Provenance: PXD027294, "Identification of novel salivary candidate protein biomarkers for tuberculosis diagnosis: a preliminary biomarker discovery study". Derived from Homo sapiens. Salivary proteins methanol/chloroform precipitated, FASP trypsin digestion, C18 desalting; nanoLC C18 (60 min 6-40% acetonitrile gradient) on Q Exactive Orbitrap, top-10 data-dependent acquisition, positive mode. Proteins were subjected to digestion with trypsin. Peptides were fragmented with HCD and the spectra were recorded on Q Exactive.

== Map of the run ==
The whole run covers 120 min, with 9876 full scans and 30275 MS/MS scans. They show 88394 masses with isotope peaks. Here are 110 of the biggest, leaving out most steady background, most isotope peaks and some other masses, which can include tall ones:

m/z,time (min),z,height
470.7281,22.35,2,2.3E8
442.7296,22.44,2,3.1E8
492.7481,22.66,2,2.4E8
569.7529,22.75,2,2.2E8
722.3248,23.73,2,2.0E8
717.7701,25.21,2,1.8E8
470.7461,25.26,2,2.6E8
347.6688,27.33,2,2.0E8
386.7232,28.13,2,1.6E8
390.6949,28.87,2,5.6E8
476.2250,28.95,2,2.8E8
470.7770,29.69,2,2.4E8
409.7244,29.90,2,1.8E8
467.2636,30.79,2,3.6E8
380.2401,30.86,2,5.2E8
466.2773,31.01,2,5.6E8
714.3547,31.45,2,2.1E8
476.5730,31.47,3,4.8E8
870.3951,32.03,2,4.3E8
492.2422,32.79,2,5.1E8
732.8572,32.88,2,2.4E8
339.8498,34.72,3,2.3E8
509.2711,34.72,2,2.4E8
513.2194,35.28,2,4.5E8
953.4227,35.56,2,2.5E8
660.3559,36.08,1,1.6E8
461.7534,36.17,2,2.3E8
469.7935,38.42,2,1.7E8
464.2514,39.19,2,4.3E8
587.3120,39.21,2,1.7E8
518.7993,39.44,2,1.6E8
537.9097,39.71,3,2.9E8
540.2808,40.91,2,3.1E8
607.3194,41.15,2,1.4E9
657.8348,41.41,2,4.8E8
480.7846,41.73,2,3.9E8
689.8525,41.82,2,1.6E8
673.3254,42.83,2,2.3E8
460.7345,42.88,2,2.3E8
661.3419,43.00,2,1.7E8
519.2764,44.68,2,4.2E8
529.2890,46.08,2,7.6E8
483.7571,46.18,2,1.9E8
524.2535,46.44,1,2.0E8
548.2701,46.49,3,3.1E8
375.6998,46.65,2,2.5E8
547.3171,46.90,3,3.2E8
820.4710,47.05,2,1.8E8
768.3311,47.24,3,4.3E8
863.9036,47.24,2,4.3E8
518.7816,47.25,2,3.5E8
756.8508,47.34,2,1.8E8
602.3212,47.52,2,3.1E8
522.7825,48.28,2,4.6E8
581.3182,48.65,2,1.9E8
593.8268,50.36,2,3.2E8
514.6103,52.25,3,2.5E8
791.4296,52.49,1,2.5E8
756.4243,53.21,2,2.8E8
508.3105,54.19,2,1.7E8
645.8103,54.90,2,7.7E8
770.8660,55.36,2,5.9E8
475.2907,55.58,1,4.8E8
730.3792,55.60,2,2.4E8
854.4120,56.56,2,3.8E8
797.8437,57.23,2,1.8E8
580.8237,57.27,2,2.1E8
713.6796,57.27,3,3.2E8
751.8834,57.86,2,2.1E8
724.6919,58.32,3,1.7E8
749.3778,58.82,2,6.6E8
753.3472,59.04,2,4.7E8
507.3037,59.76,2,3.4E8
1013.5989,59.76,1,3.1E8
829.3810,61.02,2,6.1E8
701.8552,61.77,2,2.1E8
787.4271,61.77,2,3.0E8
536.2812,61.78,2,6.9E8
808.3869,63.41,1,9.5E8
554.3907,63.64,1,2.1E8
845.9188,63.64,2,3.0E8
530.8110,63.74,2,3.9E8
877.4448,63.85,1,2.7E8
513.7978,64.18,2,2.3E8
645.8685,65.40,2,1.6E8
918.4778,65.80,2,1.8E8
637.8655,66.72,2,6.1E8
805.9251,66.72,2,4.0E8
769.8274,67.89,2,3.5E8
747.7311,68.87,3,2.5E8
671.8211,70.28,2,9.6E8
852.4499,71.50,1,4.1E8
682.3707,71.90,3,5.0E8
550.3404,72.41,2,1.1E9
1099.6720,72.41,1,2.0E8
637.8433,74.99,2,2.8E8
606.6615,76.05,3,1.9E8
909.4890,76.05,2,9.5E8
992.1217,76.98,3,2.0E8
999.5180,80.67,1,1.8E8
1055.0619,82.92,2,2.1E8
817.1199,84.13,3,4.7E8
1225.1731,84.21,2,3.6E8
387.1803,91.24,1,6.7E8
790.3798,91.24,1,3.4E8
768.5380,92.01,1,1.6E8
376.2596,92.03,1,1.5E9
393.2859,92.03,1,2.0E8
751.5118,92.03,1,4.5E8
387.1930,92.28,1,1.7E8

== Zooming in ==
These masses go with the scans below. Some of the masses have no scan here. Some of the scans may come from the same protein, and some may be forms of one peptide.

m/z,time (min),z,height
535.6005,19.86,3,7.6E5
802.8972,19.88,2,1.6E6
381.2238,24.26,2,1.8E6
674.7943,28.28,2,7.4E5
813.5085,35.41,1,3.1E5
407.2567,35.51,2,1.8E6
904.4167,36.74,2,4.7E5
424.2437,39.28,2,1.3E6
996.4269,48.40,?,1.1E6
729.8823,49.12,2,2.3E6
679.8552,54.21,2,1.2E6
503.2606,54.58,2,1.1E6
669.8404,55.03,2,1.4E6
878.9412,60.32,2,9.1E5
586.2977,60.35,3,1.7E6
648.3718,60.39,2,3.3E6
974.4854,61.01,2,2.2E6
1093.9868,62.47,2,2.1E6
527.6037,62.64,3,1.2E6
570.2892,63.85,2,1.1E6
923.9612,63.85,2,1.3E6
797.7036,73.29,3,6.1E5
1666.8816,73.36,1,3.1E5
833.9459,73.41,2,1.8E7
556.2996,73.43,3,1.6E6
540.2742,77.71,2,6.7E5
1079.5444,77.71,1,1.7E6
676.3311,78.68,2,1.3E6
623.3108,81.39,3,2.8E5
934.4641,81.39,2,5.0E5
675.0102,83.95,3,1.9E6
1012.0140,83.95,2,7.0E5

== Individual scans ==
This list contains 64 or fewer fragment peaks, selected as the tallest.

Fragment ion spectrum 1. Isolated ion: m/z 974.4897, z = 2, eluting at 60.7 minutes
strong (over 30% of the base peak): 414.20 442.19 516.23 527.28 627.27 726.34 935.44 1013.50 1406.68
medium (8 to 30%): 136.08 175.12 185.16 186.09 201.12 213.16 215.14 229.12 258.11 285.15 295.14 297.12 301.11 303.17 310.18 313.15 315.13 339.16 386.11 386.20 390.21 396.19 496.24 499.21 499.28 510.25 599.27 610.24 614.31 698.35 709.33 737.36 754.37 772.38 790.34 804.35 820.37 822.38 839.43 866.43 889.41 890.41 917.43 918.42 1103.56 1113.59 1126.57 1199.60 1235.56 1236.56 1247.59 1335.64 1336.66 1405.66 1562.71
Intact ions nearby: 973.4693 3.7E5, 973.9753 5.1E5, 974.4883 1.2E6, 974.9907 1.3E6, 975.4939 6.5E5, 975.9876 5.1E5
Fragment assignments: b2 +LD (229.12), b4 +GQ (414.20), b5 +I (527.28), b6 +S (614.31), b8 +SA (772.38), b9 +Y (935.44), b12 +PSQ (1247.59), b4-H2O (396.19), b5-NH3 (510.25), b8-H2O (754.37), b9-H2O (917.43), b9-NH3 (918.42), a2 (201.12), a4 (386.20), a5 (499.28), internal GQV (285.15), internal PSQ-H2O (295.14), internal QEG-H2O (297.12), internal DGQ (301.11), internal PSQ (313.15), internal QEG (315.13), internal PSQE (442.19), internal PSQEG (499.21), internal PSQEGQ (627.27), Imm-Y (136.08)
Peptide: LDGQISSAYPSQEGQVLVG - 80%; alternatively another sequence or form - 20%
Source protein: Pancreatic adenocarcinoma up-regulated factor (ZG16B, Q96DA0), if the peptide is right

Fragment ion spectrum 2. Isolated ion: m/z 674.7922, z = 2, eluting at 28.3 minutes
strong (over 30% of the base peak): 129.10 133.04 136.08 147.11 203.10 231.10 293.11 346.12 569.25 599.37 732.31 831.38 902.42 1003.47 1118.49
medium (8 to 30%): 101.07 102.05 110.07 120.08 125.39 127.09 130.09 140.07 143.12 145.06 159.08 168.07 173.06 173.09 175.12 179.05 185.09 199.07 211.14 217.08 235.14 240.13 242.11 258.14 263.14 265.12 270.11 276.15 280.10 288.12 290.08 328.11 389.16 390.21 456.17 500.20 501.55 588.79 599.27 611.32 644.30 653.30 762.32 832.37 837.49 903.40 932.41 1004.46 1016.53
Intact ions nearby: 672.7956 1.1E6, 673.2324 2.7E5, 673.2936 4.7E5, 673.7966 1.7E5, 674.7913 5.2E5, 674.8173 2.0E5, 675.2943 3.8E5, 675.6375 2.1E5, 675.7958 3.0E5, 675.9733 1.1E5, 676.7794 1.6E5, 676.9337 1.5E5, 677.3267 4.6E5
Fragment assignments: y1 +R (175.12), y4 +YC[Carbamidomethyl]A (569.25), y5 +Y (732.31), y6 +V (831.38), y7 +A (902.42), y8 +T (1003.47), y9 +D (1118.49), b2 +TE (231.10), b3 +D (346.12), y3-NH3 (389.16), b3-H2O (328.11), b5-H2O (500.20), b6-H2O (599.27), a2 (203.10), internal TA (173.09), internal DT-H2O (199.07), internal DT (217.08), internal VY-CO (235.14), internal VY (263.14), internal DTA-H2O (270.11), internal DTA (288.12), Imm-E (102.05), Imm-C(cam) (133.04), Imm-Y (136.08)
Peptide: TEDTAVYYC[Carbamidomethyl]AR - 99%
Source protein: Immunoglobulin heavy variable 3-72 (IGHV3-72, A0A0B4J1Y9)

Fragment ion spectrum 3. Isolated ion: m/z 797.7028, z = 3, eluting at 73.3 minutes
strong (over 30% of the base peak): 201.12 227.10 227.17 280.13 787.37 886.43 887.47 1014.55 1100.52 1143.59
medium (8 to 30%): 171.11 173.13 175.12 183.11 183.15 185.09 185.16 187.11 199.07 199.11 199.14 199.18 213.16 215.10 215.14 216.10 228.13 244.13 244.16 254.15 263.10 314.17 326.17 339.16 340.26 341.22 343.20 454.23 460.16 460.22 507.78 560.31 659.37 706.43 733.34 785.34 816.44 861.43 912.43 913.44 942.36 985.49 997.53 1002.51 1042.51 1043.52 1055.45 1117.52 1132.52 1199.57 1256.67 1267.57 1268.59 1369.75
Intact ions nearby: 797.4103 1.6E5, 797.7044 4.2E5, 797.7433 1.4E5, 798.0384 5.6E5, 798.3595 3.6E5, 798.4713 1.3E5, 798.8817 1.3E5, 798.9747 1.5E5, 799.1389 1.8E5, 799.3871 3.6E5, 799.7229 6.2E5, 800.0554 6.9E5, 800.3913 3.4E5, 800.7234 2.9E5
Fragment assignments: y2 +FN (280.13), y6 (733.34), b2 +TP (199.11), b7 (787.37), b8 +V (886.43), b9 +V (985.49), b10 +D (1100.52), b11 +V (1199.57), y2-NH3 (263.10), b12-H2O (1268.59), a2 (171.11)
Peptide: TPEVTC[Carbamidomethyl]VVVDVSQEDPEVQFN - 90%
Source protein: Immunoglobulin heavy constant gamma 4 (IGHG4, P01861)

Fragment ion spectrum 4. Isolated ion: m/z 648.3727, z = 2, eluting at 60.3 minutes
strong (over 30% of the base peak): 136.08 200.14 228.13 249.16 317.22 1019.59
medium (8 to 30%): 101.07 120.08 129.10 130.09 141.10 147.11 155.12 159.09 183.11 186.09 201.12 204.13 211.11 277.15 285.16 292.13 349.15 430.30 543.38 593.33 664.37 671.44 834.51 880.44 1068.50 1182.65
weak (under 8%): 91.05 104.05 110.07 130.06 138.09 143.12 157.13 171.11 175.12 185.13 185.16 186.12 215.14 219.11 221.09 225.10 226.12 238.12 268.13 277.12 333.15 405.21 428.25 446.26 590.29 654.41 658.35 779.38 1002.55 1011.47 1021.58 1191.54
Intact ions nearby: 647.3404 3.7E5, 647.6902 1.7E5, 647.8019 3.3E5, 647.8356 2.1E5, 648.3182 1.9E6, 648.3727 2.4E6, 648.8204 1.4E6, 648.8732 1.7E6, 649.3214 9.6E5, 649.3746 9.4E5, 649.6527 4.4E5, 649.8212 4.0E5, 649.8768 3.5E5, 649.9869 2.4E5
Fragment assignments: y1 +K (147.11), y3 +GI (317.22), y4 +L (430.30), y5 +L (543.38), y6 +Q (671.44), y7 +Y (834.51), y9 +GQ (1019.59), y10 +Y (1182.65), b2 +IY (277.15), y1-H2O (129.10), y1-NH3 (130.09), y6-NH3 (654.41), y9-NH3 (1002.55), a2 (249.16), internal YGQ (349.15), internal YQL (405.21), Imm-Q (101.07), Imm-Y (136.08)
Peptide: IYGQYQLLGIK - 95%
Source protein: Pancreatic adenocarcinoma up-regulated factor (ZG16B, Q96DA0)

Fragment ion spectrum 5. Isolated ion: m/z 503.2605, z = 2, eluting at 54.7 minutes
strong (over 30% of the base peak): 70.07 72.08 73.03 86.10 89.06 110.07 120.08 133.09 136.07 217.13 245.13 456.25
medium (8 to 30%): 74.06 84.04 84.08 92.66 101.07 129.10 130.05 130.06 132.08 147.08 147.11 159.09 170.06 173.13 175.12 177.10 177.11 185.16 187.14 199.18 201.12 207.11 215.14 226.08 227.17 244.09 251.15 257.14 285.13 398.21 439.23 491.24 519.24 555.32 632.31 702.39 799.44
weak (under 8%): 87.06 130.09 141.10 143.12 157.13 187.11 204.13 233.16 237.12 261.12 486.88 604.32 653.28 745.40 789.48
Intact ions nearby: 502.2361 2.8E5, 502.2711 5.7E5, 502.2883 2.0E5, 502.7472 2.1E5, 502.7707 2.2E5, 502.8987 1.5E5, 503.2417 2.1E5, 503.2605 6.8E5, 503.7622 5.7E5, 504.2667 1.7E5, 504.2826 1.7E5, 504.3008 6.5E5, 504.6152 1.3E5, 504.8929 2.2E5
Fragment assignments: y1 +Q (147.08), y2 +N (261.12), b4 (519.24), b5 +L (632.31), b6 +L (745.40), y1-NH3 (130.05), y2-NH3 (244.09), a2 (207.11), a4 (491.24), a5 (604.32), internal FHL (398.21), Imm-Q-NH3 (84.04), Imm-L/I (86.10), Imm-N (87.06), Imm-Q (101.07), Imm-H (110.07), Imm-F (120.08), Imm-Y (136.07)
Peptide: AYFHLLNQ - 50%; alternatively another sequence or form - 50%
Source protein: Plastin-3 (PLS3, P13797) (or a close relative), if the peptide is right

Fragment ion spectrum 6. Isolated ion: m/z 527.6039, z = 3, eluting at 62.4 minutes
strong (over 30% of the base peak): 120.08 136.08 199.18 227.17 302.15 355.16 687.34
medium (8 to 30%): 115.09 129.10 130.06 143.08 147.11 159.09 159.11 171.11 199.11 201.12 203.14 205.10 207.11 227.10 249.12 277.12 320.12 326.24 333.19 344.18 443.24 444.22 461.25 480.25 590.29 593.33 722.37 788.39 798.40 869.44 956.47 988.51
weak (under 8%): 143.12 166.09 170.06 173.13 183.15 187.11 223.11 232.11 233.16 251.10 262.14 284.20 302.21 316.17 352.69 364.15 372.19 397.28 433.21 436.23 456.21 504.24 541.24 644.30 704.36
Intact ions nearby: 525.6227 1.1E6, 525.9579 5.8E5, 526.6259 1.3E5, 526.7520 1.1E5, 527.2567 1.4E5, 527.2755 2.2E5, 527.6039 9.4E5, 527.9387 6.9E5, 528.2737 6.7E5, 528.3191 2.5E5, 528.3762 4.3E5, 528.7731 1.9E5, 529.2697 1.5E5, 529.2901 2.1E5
Fragment assignments: y1 +K (147.11), y2 +W (333.19), y3 +Q (461.25), y4 +E (590.29), y5 +P (687.34), y5++ (344.18), y6 +T (788.39), y8 +SL (988.51), y12+++ (480.25), b2 +AA (143.08), y1-H2O (129.10), y2-NH3 (316.17), y3-H2O (443.24), y3-NH3 (444.22), a2 (115.09), internal PEQ (355.16), internal TPEQ (456.21), Imm-Y (136.08), Imm-W (159.09)
Peptide: AASSYLSLTPEQWK - 99%
Source protein: Immunoglobulin lambda constant 2 (IGLC2, P0DOY2) (or a close relative)

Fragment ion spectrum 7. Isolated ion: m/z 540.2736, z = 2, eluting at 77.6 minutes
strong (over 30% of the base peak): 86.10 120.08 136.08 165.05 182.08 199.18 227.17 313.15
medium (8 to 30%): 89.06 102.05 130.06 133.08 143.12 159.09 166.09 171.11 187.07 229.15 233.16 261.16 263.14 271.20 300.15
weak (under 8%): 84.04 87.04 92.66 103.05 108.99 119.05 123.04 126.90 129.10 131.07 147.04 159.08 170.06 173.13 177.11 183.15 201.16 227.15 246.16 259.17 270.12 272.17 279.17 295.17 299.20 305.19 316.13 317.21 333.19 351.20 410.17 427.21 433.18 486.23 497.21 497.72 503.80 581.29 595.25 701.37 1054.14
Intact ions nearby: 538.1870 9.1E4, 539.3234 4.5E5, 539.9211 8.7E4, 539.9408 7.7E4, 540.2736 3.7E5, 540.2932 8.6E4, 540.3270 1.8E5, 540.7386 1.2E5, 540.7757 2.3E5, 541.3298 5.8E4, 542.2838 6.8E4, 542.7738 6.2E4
Fragment assignments: y1 +Y (182.08), y2 +I (295.17), b2 +GL (171.11), b3 +E (300.15), b4 +W (486.23), a2 (143.12), Imm-E-H2O (84.04), Imm-L/I (86.10), Imm-E (102.05), Imm-Y (136.08), Imm-W (159.09)
Peptide: GLEWIGEIY - 98%
Source protein: Immunoglobulin heavy variable 4-4 (IGHV4-4, A0A075B6R2)

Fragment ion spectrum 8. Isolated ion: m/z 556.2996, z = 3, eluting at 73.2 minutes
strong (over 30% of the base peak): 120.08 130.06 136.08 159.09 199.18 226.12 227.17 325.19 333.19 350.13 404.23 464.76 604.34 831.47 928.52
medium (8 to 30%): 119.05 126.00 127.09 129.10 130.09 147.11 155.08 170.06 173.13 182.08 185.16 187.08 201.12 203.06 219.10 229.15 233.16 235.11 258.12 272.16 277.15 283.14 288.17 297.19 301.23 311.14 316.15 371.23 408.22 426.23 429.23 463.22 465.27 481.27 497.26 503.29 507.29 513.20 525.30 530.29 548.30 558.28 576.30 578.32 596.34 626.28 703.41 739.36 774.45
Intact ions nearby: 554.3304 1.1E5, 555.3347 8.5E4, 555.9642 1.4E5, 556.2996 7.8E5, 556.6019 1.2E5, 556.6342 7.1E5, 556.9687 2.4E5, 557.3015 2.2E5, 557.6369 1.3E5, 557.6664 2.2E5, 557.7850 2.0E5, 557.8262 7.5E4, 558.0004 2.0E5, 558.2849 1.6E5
Fragment assignments: y1 +K (147.11), y2 +W (333.19), y3 +A (404.23), y4 +V (503.29), y5 +T (604.34), y6 +V (703.41), y7 +A (774.45), y8 +G (831.47), y9 +P (928.52), y9++ (464.76), b2 +LI (227.17), b4 +SD (429.23), b5 +F (576.30), b6 +Y (739.36), y1-H2O (129.10), y1-NH3 (130.09), b5-H2O (558.28), a2 (199.18), a5 (548.30), internal PG-CO (127.09), internal PG (155.08), internal IS-CO (173.13), internal IS (201.12), internal SD (203.06), internal PGA (226.12), internal AW (258.12), internal AVT (272.16), internal FY-CO (283.14), internal FY (311.14), internal ISD (316.15), internal PGAV (325.19), internal SDF (350.13), internal AVTV (371.23), internal PGAVT (426.23), internal ISDF (463.22), internal SDFY (513.20), internal PGAVTV (525.30), Imm-F (120.08), Imm-Y (136.08), Imm-W (159.09)
Peptide: LISDFYPGAVTVAWK - 99%
Source protein: Immunoglobulin lambda constant 2 (IGLC2, P0DOY2) (or a close relative)

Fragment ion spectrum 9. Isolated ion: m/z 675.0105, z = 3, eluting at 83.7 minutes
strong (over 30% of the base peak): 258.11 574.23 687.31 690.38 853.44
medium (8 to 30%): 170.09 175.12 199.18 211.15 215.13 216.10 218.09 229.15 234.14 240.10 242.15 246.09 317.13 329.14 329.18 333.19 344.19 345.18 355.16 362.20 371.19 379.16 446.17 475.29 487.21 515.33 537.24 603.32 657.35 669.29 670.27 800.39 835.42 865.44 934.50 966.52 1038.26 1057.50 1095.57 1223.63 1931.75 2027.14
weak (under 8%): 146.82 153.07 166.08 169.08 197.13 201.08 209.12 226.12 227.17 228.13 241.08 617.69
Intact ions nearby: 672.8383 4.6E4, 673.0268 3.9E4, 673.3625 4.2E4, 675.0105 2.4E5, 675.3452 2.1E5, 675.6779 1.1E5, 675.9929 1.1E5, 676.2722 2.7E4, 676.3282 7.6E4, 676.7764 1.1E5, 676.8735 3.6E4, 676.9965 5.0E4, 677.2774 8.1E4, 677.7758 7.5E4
Fragment assignments: y2 +SK (234.14), y3 +Q (362.20), y4 +I (475.29), y6 +SQ (690.38), y7 +Y (853.44), y8 +I (966.52), y9 +E (1095.57), y10 +Q (1223.63), b2 +NM (246.09), b3 +A (317.13), b4 +E (446.17), b5 +Q (574.23), b6 +I (687.31), b7 +I (800.39), b9 +QE (1057.50), y3-H2O (344.19), y3-NH3 (345.18), y7-H2O (835.42), b6-H2O (669.29), a2 (218.09), internal II-CO (199.18), internal AE (201.08), internal SQ (216.10), internal II (227.17), internal EQ-H2O (240.10), internal QI (242.15), internal EQ (258.11), internal AEQ (329.14), internal SQI (329.18), internal EQI (371.19), internal YSQ (379.16)
Peptide: NMAEQIIQEIYSQIQSK - 99%
Source protein: Transketolase (TKT, P29401)

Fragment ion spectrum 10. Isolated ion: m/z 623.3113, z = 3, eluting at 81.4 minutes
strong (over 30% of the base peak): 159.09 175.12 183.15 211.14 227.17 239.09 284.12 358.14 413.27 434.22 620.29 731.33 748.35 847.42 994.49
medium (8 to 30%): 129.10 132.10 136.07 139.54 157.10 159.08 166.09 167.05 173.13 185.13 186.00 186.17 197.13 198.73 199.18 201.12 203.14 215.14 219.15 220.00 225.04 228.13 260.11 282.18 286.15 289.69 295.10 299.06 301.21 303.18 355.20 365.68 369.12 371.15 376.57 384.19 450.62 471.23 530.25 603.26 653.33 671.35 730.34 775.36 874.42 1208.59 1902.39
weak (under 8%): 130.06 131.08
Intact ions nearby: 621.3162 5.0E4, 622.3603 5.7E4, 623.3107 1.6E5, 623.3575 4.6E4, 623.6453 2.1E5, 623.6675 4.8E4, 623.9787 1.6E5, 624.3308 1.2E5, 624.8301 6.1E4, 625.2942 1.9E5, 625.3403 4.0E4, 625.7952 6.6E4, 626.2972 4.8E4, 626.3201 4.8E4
Fragment assignments: y1 +R (175.12), y2 +Q (303.18), y3 +M (434.22), y4 +W (620.29), y5 +Q (748.35), y6 +V (847.42), y7 +F (994.49), y9 +DV (1208.59), b2 +VT (201.12), b8 (775.36), b9 +V (874.42), y2-NH3 (286.15), y4-NH3 (603.26), y5-NH3 (731.33), a2 (173.13), internal TG-CO (131.08), internal TG (159.08), internal VQ (228.13), internal MQ (260.11), internal PAD (284.12), internal SPAD (371.15), Imm-W (159.09)
Peptide: VTGFSPADVFVQWMQR - 99%
Source protein: Immunoglobulin heavy constant mu (IGHM, P01871) (or a close relative)

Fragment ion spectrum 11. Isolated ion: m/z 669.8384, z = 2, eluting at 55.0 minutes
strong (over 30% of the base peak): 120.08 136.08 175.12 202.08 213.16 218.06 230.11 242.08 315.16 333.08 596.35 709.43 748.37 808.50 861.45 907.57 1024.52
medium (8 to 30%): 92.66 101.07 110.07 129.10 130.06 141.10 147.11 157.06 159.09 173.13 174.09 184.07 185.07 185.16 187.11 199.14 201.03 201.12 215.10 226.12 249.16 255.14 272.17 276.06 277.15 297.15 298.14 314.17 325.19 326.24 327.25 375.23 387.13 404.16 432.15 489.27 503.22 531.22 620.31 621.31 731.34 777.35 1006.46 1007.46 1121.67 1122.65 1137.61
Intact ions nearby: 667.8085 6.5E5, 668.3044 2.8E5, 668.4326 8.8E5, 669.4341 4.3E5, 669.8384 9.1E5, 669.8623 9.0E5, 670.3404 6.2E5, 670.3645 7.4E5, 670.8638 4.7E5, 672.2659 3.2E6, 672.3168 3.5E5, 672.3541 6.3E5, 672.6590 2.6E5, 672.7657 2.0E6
Fragment assignments: y1 +K (147.11), y3 +S[Formyl]L (375.23), y4 +N (489.27), y5 +M (620.31), y6 +Q (748.37), y7 +L (861.45), y8 +Y (1024.52), y9 +L (1137.61), b2 +NS (202.08), b3 +L (315.16), y1-H2O (129.10), y6-NH3 (731.34), b2-H2O (184.07), b3-H2O (297.15), b3-NH3 (298.14), a2 (174.09), Imm-Q (101.07), Imm-Y (136.08)
Peptide: NSLYLQMNS[Formyl]LK - 85%; alternatively another sequence or form - 15%
Source protein: Immunoglobulin heavy variable 3-72 (IGHV3-72, A0A0B4J1Y9)

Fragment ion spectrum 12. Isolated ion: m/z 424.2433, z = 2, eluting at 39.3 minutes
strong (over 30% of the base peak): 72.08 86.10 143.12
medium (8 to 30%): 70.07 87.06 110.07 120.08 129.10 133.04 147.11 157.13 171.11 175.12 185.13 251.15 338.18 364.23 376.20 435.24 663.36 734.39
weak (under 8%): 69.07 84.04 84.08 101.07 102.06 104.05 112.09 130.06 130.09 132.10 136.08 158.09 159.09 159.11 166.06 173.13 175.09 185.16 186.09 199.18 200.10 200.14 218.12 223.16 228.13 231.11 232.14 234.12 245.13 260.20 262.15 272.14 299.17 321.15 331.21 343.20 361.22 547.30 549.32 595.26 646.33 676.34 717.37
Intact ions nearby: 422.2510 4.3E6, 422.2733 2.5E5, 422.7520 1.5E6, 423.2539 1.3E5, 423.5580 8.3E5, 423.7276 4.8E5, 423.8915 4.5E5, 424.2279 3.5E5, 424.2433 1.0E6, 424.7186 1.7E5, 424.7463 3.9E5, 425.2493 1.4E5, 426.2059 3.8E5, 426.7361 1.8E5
Fragment assignments: y1 +R (175.12), y4 +LFN (549.32), y5 +N (663.36), y6 +A (734.39), b2 +IA (185.13), b3 +N (299.17), y1-NH3 (158.09), y2-NH3 (272.14), y5-NH3 (646.33), y6-NH3 (717.37), a2 (157.13), Imm-L/I (86.10), Imm-N (87.06), Imm-R-NH3 (112.09), Imm-F (120.08)
Peptide: IANLFNR - 90%
Source protein: Plastin-2 (LCP1, P13796)

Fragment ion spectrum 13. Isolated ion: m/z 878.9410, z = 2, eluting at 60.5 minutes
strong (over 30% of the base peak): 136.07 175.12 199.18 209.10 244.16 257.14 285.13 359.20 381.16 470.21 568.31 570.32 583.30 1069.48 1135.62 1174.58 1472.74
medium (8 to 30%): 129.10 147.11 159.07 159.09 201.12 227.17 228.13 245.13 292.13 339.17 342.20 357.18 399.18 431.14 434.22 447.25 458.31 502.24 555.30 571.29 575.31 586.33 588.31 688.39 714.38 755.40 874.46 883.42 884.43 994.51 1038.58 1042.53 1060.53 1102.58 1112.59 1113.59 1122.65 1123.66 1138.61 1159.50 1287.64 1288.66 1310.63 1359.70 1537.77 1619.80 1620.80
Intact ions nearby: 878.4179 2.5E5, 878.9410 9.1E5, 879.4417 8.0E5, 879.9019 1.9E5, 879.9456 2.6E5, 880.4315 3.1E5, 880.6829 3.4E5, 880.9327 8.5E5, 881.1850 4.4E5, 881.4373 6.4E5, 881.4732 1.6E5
Fragment assignments: y1 +K (147.11), y4 +NSV (447.25), y5 +Q (575.31), y6 +L (688.39), y8 +GE (874.46), y9 +W (1060.53), y11 +GG (1174.58), y12 +L (1287.64), y14 +NA (1472.74), y15 +F (1619.80), b2 +HF (285.13), b3 +N (399.18), b4 +A (470.21), b5 +L (583.30), b8 +GGW (883.42), b10 +GE (1069.48), b12 +LQ (1310.63), y1-H2O (129.10), y9-H2O (1042.53), b3-H2O (381.16), a2 (257.14), a5 (555.30), internal LGG (228.13), Imm-W (159.09), y12 M+1 (1288.66), y15 M+1 (1620.80)
Peptide: HFNALGGWGELQNSVK - 99%
Source protein: Leukotriene A-4 hydrolase (LTA4H, P09960)

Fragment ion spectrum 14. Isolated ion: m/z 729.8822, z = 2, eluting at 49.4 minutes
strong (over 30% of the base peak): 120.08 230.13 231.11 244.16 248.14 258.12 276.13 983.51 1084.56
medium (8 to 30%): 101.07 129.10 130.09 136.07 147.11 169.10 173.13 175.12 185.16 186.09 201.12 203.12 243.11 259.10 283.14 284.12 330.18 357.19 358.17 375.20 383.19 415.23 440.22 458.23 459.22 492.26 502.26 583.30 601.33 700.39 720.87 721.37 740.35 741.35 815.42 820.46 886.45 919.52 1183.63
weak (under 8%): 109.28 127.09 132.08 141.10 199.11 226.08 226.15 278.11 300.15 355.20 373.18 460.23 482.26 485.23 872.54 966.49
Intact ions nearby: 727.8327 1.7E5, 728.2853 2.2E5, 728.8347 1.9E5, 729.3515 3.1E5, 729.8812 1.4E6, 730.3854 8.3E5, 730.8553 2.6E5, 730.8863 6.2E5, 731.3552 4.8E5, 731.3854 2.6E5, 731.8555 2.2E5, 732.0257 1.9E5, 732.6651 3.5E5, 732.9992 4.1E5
Fragment assignments: y1 +K (147.11), y2 +P (244.16), y4 +GN (415.23), y5 +S (502.26), y6 +V (601.33), y7 +V (700.39), y8 +D (815.42), y9 +A (886.45), y10 +P (983.51), y10++ (492.26), y11 +T (1084.56), y12 +V (1183.63), b2 +QF (276.13), b3 +V (375.20), y1-H2O (129.10), y1-NH3 (130.09), y2-H2O (226.15), y5-NH3 (485.23), y10-NH3 (966.49), y12-H2O++ (583.30), b2-H2O (258.12), b2-NH3 (259.10), b3-H2O (357.19), b3-NH3 (358.17), b4-H2O (458.23), b4-NH3 (459.22), b7-H2O (741.35), a1 (101.07), a2 (248.14), prec-H2O++ (720.87), prec-NH3++ (721.37), internal PA-CO (141.10), internal PA (169.10), internal VT-CO (173.13), internal TP (199.11), internal VT (201.12), internal PAD (284.12), internal PADV (383.19), internal PADVV (482.26), Imm-F (120.08)
Peptide: QFVTPADVVSGNPK - 99%
Source protein: Plastin-3 (PLS3, P13797) (or a close relative)

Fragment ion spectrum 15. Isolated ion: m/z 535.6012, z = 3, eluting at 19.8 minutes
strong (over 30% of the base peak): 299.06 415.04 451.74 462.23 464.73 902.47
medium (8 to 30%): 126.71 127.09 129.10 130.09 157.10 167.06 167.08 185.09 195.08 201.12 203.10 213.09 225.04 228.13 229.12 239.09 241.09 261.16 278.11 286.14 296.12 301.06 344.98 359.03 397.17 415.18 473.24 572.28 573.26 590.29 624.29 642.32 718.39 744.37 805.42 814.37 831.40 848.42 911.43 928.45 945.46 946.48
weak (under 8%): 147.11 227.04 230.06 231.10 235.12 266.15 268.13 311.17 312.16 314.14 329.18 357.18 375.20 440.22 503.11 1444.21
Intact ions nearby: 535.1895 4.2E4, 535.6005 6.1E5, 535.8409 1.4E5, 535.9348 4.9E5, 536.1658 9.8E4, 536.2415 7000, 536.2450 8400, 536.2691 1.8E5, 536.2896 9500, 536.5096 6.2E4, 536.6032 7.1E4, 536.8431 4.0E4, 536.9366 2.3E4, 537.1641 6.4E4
Fragment assignments: y1 +K (147.11), y2 +N (261.16), y3 +N (375.20), y4 +S (462.23), y5 +Q (590.29), y7 +SK[Carbamyl] (848.42), y8 +P (945.46), y8++ (473.24), b3 +AGV (228.13), b4 +E (357.18), b11++ (572.28), y1-H2O (129.10), y1-NH3 (130.09), y5-NH3 (573.26), y6-NH3 (744.37), y7-NH3 (831.40), y8-NH3 (928.45), y8-NH3++ (464.73), b5-H2O (440.22), b7-H2O (642.32), a4 (329.18), internal GVE-H2O (268.13), internal GVE (286.14)
Peptide: AGVETTTPSK[Carbamyl]QSNNK - 90%
Source protein: Immunoglobulin lambda constant 2 (IGLC2, P0DOY2) (or a close relative)

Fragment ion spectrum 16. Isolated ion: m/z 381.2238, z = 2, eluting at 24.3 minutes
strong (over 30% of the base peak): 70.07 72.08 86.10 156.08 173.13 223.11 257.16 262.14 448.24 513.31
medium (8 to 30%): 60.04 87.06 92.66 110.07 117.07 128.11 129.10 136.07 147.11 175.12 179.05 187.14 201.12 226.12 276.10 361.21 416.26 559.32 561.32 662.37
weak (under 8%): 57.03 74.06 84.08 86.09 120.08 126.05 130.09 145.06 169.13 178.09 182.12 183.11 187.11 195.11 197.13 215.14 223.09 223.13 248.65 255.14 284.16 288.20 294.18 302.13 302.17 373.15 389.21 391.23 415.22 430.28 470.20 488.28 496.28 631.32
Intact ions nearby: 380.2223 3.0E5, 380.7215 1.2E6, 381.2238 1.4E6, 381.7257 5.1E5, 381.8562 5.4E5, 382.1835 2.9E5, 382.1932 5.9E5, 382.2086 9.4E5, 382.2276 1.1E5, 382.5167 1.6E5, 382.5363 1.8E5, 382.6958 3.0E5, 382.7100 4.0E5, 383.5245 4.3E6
Fragment assignments: y1 +K (147.11), y2 +D (262.14), y3 +V (361.21), y4 +S (448.24), y5 +I (561.32), y6 +T (662.37), b2 +VT (201.12), y1-H2O (129.10), y1-NH3 (130.09), b2-H2O (183.11), a2 (173.13), internal TIS-H2O (284.16), internal SVD (302.13), internal TIS (302.17), internal ISVD (415.22), Imm-S (60.04), Imm-V (72.08), Imm-T (74.06), Imm-K-NH3 (84.08), Imm-L/I (86.10)
Peptide: VTISVDK - 50%; alternatively VTLSVDK - 50%
Source protein: Immunoglobulin heavy variable 4-4 (IGHV4-4, A0A075B6R2) (or a close relative)

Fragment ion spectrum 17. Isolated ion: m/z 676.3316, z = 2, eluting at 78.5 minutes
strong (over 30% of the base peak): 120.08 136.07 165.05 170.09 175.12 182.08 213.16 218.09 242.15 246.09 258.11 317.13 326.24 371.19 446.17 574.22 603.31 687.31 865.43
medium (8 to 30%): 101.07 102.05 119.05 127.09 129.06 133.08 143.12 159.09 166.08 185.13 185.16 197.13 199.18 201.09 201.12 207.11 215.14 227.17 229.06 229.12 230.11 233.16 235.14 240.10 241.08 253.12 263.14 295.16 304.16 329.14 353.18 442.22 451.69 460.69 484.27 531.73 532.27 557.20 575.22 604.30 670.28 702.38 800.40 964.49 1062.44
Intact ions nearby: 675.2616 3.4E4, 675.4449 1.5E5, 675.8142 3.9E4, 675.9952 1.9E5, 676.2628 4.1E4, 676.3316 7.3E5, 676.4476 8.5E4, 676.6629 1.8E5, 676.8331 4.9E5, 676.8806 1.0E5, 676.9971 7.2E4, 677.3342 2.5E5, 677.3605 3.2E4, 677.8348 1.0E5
Against scan 9, the neutral mass is about 671.36 Da lighter. Recurring here: that scan's b2, b3, b4, b5, b6 and b7. Shifted by that mass: scan 9's y7 to 182.08 (y1 here), y8 to 295.16 (y2 here).
Fragment assignments: y1 +Y (182.08), y2 +I (295.16), b2 +NM (246.09), b3 +A (317.13), b4 +E (446.17), b5 +Q (574.22), b6 +I (687.31), b7 +I (800.40), b2-NH3 (229.06), b5-NH3 (557.20), b6-NH3 (670.28), a2 (218.09), internal AEQ (329.14), internal EQI-H2O (353.18), internal EQI (371.19), internal AEQI (442.22), internal EQII (484.27), Imm-Q (101.07), Imm-E (102.05), Imm-Y (136.07)
Peptide: NMAEQIIQEIY - 99%
Source protein: Transketolase (TKT, P29401)

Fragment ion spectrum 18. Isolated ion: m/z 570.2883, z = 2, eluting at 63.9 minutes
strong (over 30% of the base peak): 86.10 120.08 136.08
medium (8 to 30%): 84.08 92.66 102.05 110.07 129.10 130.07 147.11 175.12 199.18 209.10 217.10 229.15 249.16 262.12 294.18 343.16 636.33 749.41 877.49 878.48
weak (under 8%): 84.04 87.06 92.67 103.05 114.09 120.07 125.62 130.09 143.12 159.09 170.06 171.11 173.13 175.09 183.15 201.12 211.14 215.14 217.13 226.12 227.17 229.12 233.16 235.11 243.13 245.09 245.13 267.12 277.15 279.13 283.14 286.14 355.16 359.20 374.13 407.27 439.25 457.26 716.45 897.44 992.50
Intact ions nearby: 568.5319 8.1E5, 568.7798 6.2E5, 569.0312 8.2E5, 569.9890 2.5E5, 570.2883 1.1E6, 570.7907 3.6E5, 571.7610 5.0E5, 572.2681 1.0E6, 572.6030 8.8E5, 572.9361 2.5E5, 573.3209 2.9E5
Fragment assignments: y1 +K (147.11), y2 +F (294.18), y3 +L (407.27), y5 +ND (636.33), y6 +L (749.41), y8 +NE (992.50), b2 +FN (262.12), y1-H2O (129.10), y1-NH3 (130.09), y2-NH3 (277.15), b2-NH3 (245.09), b3-NH3 (374.13), internal LND (343.16), Imm-E-H2O (84.04), Imm-K-NH3 (84.08), Imm-L/I (86.10), Imm-N (87.06), Imm-E (102.05), Imm-F (120.08)
Peptide: FNELNDLFK - 99%
Source protein: Plastin-2 (LCP1, P13796)

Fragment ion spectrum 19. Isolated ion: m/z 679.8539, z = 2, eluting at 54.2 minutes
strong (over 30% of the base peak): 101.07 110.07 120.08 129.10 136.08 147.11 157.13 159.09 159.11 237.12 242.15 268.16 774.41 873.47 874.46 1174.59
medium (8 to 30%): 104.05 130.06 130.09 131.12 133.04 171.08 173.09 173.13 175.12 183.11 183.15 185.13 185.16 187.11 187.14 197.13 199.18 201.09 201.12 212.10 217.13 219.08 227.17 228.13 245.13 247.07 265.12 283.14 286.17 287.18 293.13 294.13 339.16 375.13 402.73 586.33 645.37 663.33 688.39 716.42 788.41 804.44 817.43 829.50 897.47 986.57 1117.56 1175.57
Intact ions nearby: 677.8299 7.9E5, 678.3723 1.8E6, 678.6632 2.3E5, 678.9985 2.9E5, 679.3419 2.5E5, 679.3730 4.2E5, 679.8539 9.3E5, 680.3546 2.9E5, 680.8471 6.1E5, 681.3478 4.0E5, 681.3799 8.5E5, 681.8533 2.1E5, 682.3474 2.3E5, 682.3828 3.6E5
Against scan 13, this peptide measures about 398.17 Da lighter. The peaks in common include scan 13's y1, y6, y8 and y11. Moved by the same mass: that scan's b5 to 185.13 (b2 here).
Fragment assignments: y1 +K (147.11), y6 (688.39), y7 +E (817.43), y8 +G (874.46), y10 +GW (1117.56), y11 +G (1174.59), b2 +AL (185.13), b3 +G (242.15), y1-H2O (129.10), y1-NH3 (130.09), a2 (157.13), internal LGG (228.13), Imm-Q (101.07), Imm-W (159.09)
Peptide: ALGGWGELQNSVK - 99%
Source protein: Leukotriene A-4 hydrolase (LTA4H, P09960)

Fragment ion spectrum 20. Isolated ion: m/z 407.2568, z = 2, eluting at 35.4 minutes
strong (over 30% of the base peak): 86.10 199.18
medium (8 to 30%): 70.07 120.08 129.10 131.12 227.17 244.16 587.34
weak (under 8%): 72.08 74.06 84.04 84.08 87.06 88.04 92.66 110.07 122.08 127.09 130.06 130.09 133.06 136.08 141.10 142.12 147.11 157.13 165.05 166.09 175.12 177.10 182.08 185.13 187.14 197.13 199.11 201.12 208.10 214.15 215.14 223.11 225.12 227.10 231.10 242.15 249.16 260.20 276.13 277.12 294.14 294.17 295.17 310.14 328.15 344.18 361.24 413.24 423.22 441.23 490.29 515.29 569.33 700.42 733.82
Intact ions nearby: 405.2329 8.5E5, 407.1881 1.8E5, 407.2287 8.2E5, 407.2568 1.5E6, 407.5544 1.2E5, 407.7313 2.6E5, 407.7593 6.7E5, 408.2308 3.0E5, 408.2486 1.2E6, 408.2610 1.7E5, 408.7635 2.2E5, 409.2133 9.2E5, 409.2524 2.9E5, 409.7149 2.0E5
Fragment assignments: y1 +K (147.11), y2 +L (260.20), y3 +T (361.24), y4 +E (490.29), y5 +P (587.34), y5++ (294.17), y6 +L (700.42), b2 +LL (227.17), y1-H2O (129.10), y1-NH3 (130.09), y5-H2O (569.33), a2 (199.18), internal TL-CO (187.14), internal TL-H2O (197.13), internal PE-CO (199.11), internal TL (215.14), internal PE (227.10), internal ET (231.10), internal PET-H2O (310.14), internal PET (328.15), internal ETL (344.18), internal LPET (441.23), Imm-P (70.07), Imm-T (74.06), Imm-E-H2O (84.04), Imm-K-NH3 (84.08), Imm-L/I (86.10)
Peptide: LLPETLK - 99%
Source protein: Alpha-1-antichymotrypsin (SERPINA3, P01011) (or a close relative)

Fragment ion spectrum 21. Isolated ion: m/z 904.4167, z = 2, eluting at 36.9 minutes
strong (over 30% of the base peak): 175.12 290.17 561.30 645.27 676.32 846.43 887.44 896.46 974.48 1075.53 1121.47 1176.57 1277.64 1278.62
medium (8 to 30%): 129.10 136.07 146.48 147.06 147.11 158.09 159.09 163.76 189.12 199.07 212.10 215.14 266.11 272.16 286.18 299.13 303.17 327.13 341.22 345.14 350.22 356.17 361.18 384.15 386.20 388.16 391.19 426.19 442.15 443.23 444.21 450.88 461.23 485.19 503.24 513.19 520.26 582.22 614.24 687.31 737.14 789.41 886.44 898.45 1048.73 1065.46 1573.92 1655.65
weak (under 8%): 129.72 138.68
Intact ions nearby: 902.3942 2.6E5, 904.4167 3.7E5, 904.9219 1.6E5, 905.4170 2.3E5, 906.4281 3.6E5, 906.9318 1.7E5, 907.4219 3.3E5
Fragment assignments: y1 +R (175.12), y3 +SE (391.19), y5 +GL (561.30), y6 +D (676.32), y7 +L (789.41), y8 +G (846.43), y9 +Q (974.48), y10 +T (1075.53), y11 +T (1176.57), y12 +T (1277.64), b4 (345.14), y1-NH3 (158.09), b3-H2O (212.10), b4-H2O (327.13), b5-H2O (384.15), b6-H2O (513.19), b7-H2O (614.24)
Peptide: AGTDGETTTQGLDGLSER - 99%
Source protein: Fructose-bisphosphate aldolase C (ALDOC, P09972)

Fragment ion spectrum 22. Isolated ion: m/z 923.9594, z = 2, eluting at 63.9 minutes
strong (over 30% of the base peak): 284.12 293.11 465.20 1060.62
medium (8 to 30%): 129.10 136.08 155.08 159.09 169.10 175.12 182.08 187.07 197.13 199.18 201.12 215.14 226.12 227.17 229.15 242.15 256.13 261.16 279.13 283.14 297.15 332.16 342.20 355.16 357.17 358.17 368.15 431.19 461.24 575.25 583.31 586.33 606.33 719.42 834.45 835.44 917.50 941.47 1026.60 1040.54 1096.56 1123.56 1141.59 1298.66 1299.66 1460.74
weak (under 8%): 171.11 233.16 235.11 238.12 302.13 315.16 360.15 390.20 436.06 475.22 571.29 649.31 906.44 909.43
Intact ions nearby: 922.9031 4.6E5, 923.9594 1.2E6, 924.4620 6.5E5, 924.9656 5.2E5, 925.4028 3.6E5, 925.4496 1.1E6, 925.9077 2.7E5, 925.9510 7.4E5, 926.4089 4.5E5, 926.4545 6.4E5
Fragment assignments: y1 +Y (182.08), y3 +GE (368.15), y4 +P (465.20), y8 (906.44), b2 +LG (171.11), b3 +A (242.15), b7 (583.31), b10 +TQE (941.47), b11 +V (1040.54), b12 +T (1141.59), y2-H2O (293.11), y5-H2O (575.25), b12-H2O (1123.56), internal QPG (283.14), internal PGE (284.12), internal QEV (357.17), Imm-Y (136.08)
Peptide: LGALGGNTQEVTLQPGEY - 99%
Source protein: Pancreatic adenocarcinoma up-regulated factor (ZG16B, Q96DA0)

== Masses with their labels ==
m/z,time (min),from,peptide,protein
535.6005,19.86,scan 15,AGVETTTPSK[Carbamyl]QSNNK,IGLC2 (or a close relative)
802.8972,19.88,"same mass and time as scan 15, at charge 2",AGVETTTPSK[Carbamyl]QSNNK,IGLC2 (or a close relative)
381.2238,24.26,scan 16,VTISVDK (I or L uncertain),IGHV4-4 (or a close relative)
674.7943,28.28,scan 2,TEDTAVYYC[Carbamidomethyl]AR,IGHV3-72
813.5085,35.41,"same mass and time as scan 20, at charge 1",LLPETLK,SERPINA3 (or a close relative)
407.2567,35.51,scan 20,LLPETLK,SERPINA3 (or a close relative)
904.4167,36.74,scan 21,AGTDGETTTQGLDGLSER,ALDOC
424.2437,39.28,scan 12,IANLFNR,LCP1
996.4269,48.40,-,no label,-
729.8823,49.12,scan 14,QFVTPADVVSGNPK,PLS3 (or a close relative)
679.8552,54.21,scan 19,ALGGWGELQNSVK,LTA4H
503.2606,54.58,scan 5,AYFHLLNQ (only a guess),"PLS3 (or a close relative), if the peptide is right"
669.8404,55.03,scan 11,NSLYLQMNS[Formyl]LK,IGHV3-72
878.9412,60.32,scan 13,HFNALGGWGELQNSVK,LTA4H
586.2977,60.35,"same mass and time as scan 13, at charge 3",HFNALGGWGELQNSVK,LTA4H
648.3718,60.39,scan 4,IYGQYQLLGIK,ZG16B
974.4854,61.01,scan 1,LDGQISSAYPSQEGQVLVG (uncertain),"ZG16B, if the peptide is right"
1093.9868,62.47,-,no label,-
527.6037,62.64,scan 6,AASSYLSLTPEQWK,IGLC2 (or a close relative)
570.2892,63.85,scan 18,FNELNDLFK,LCP1
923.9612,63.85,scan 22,LGALGGNTQEVTLQPGEY,ZG16B
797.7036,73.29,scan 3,TPEVTC[Carbamidomethyl]VVVDVSQEDPEVQFN,IGHG4
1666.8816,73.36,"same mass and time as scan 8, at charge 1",LISDFYPGAVTVAWK,IGLC2 (or a close relative)
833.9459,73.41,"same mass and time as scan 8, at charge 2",LISDFYPGAVTVAWK,IGLC2 (or a close relative)
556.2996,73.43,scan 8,LISDFYPGAVTVAWK,IGLC2 (or a close relative)
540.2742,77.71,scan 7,GLEWIGEIY,IGHV4-4
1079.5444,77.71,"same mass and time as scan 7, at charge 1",GLEWIGEIY,IGHV4-4
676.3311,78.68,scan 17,NMAEQIIQEIY,TKT
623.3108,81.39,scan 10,VTGFSPADVFVQWMQR,IGHM (or a close relative)
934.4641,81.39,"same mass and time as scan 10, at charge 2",VTGFSPADVFVQWMQR,IGHM (or a close relative)
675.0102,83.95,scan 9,NMAEQIIQEIYSQIQSK,TKT
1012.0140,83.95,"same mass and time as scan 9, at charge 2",NMAEQIIQEIYSQIQSK,TKT

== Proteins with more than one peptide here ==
- Scans 2 and 11: 2 peptides of Immunoglobulin heavy variable 3-72 (IGHV3-72, A0A0B4J1Y9). These scans cover residues 98-119 of its 119 residues.
- Scans 4 and 22: 2 peptides of Pancreatic adenocarcinoma up-regulated factor (ZG16B, Q96DA0). These scans cover residues 65-82 and 131-141 of its 172 residues. Scan 1 may belong here too.
- Scans 6, 8 and 15: 3 peptides of Immunoglobulin lambda constant 2 (IGLC2, P0DOY2). These scans cover residues 29-43, 51-65 and 67-80 of its 106 residues. Each could also come from a close relative.
- Scans 7 and 16: 2 peptides of Immunoglobulin heavy variable 4-4 (IGHV4-4, A0A075B6R2). These scans cover residues 64-72 and 87-93 of its 117 residues. 1 of the peptides could also come from a close relative.
- Scans 9 and 17: 2 peptides of Transketolase (TKT, P29401). These scans cover residues 265-281 of its 623 residues.
- Scans 12 and 18: 2 peptides of Plastin-2 (LCP1, P13796). These scans cover residues 31-39 and 367-373 of its 627 residues.
- Scans 13 and 19: 2 peptides of Leukotriene A-4 hydrolase (LTA4H, P09960). These scans cover residues 340-355 of its 611 residues.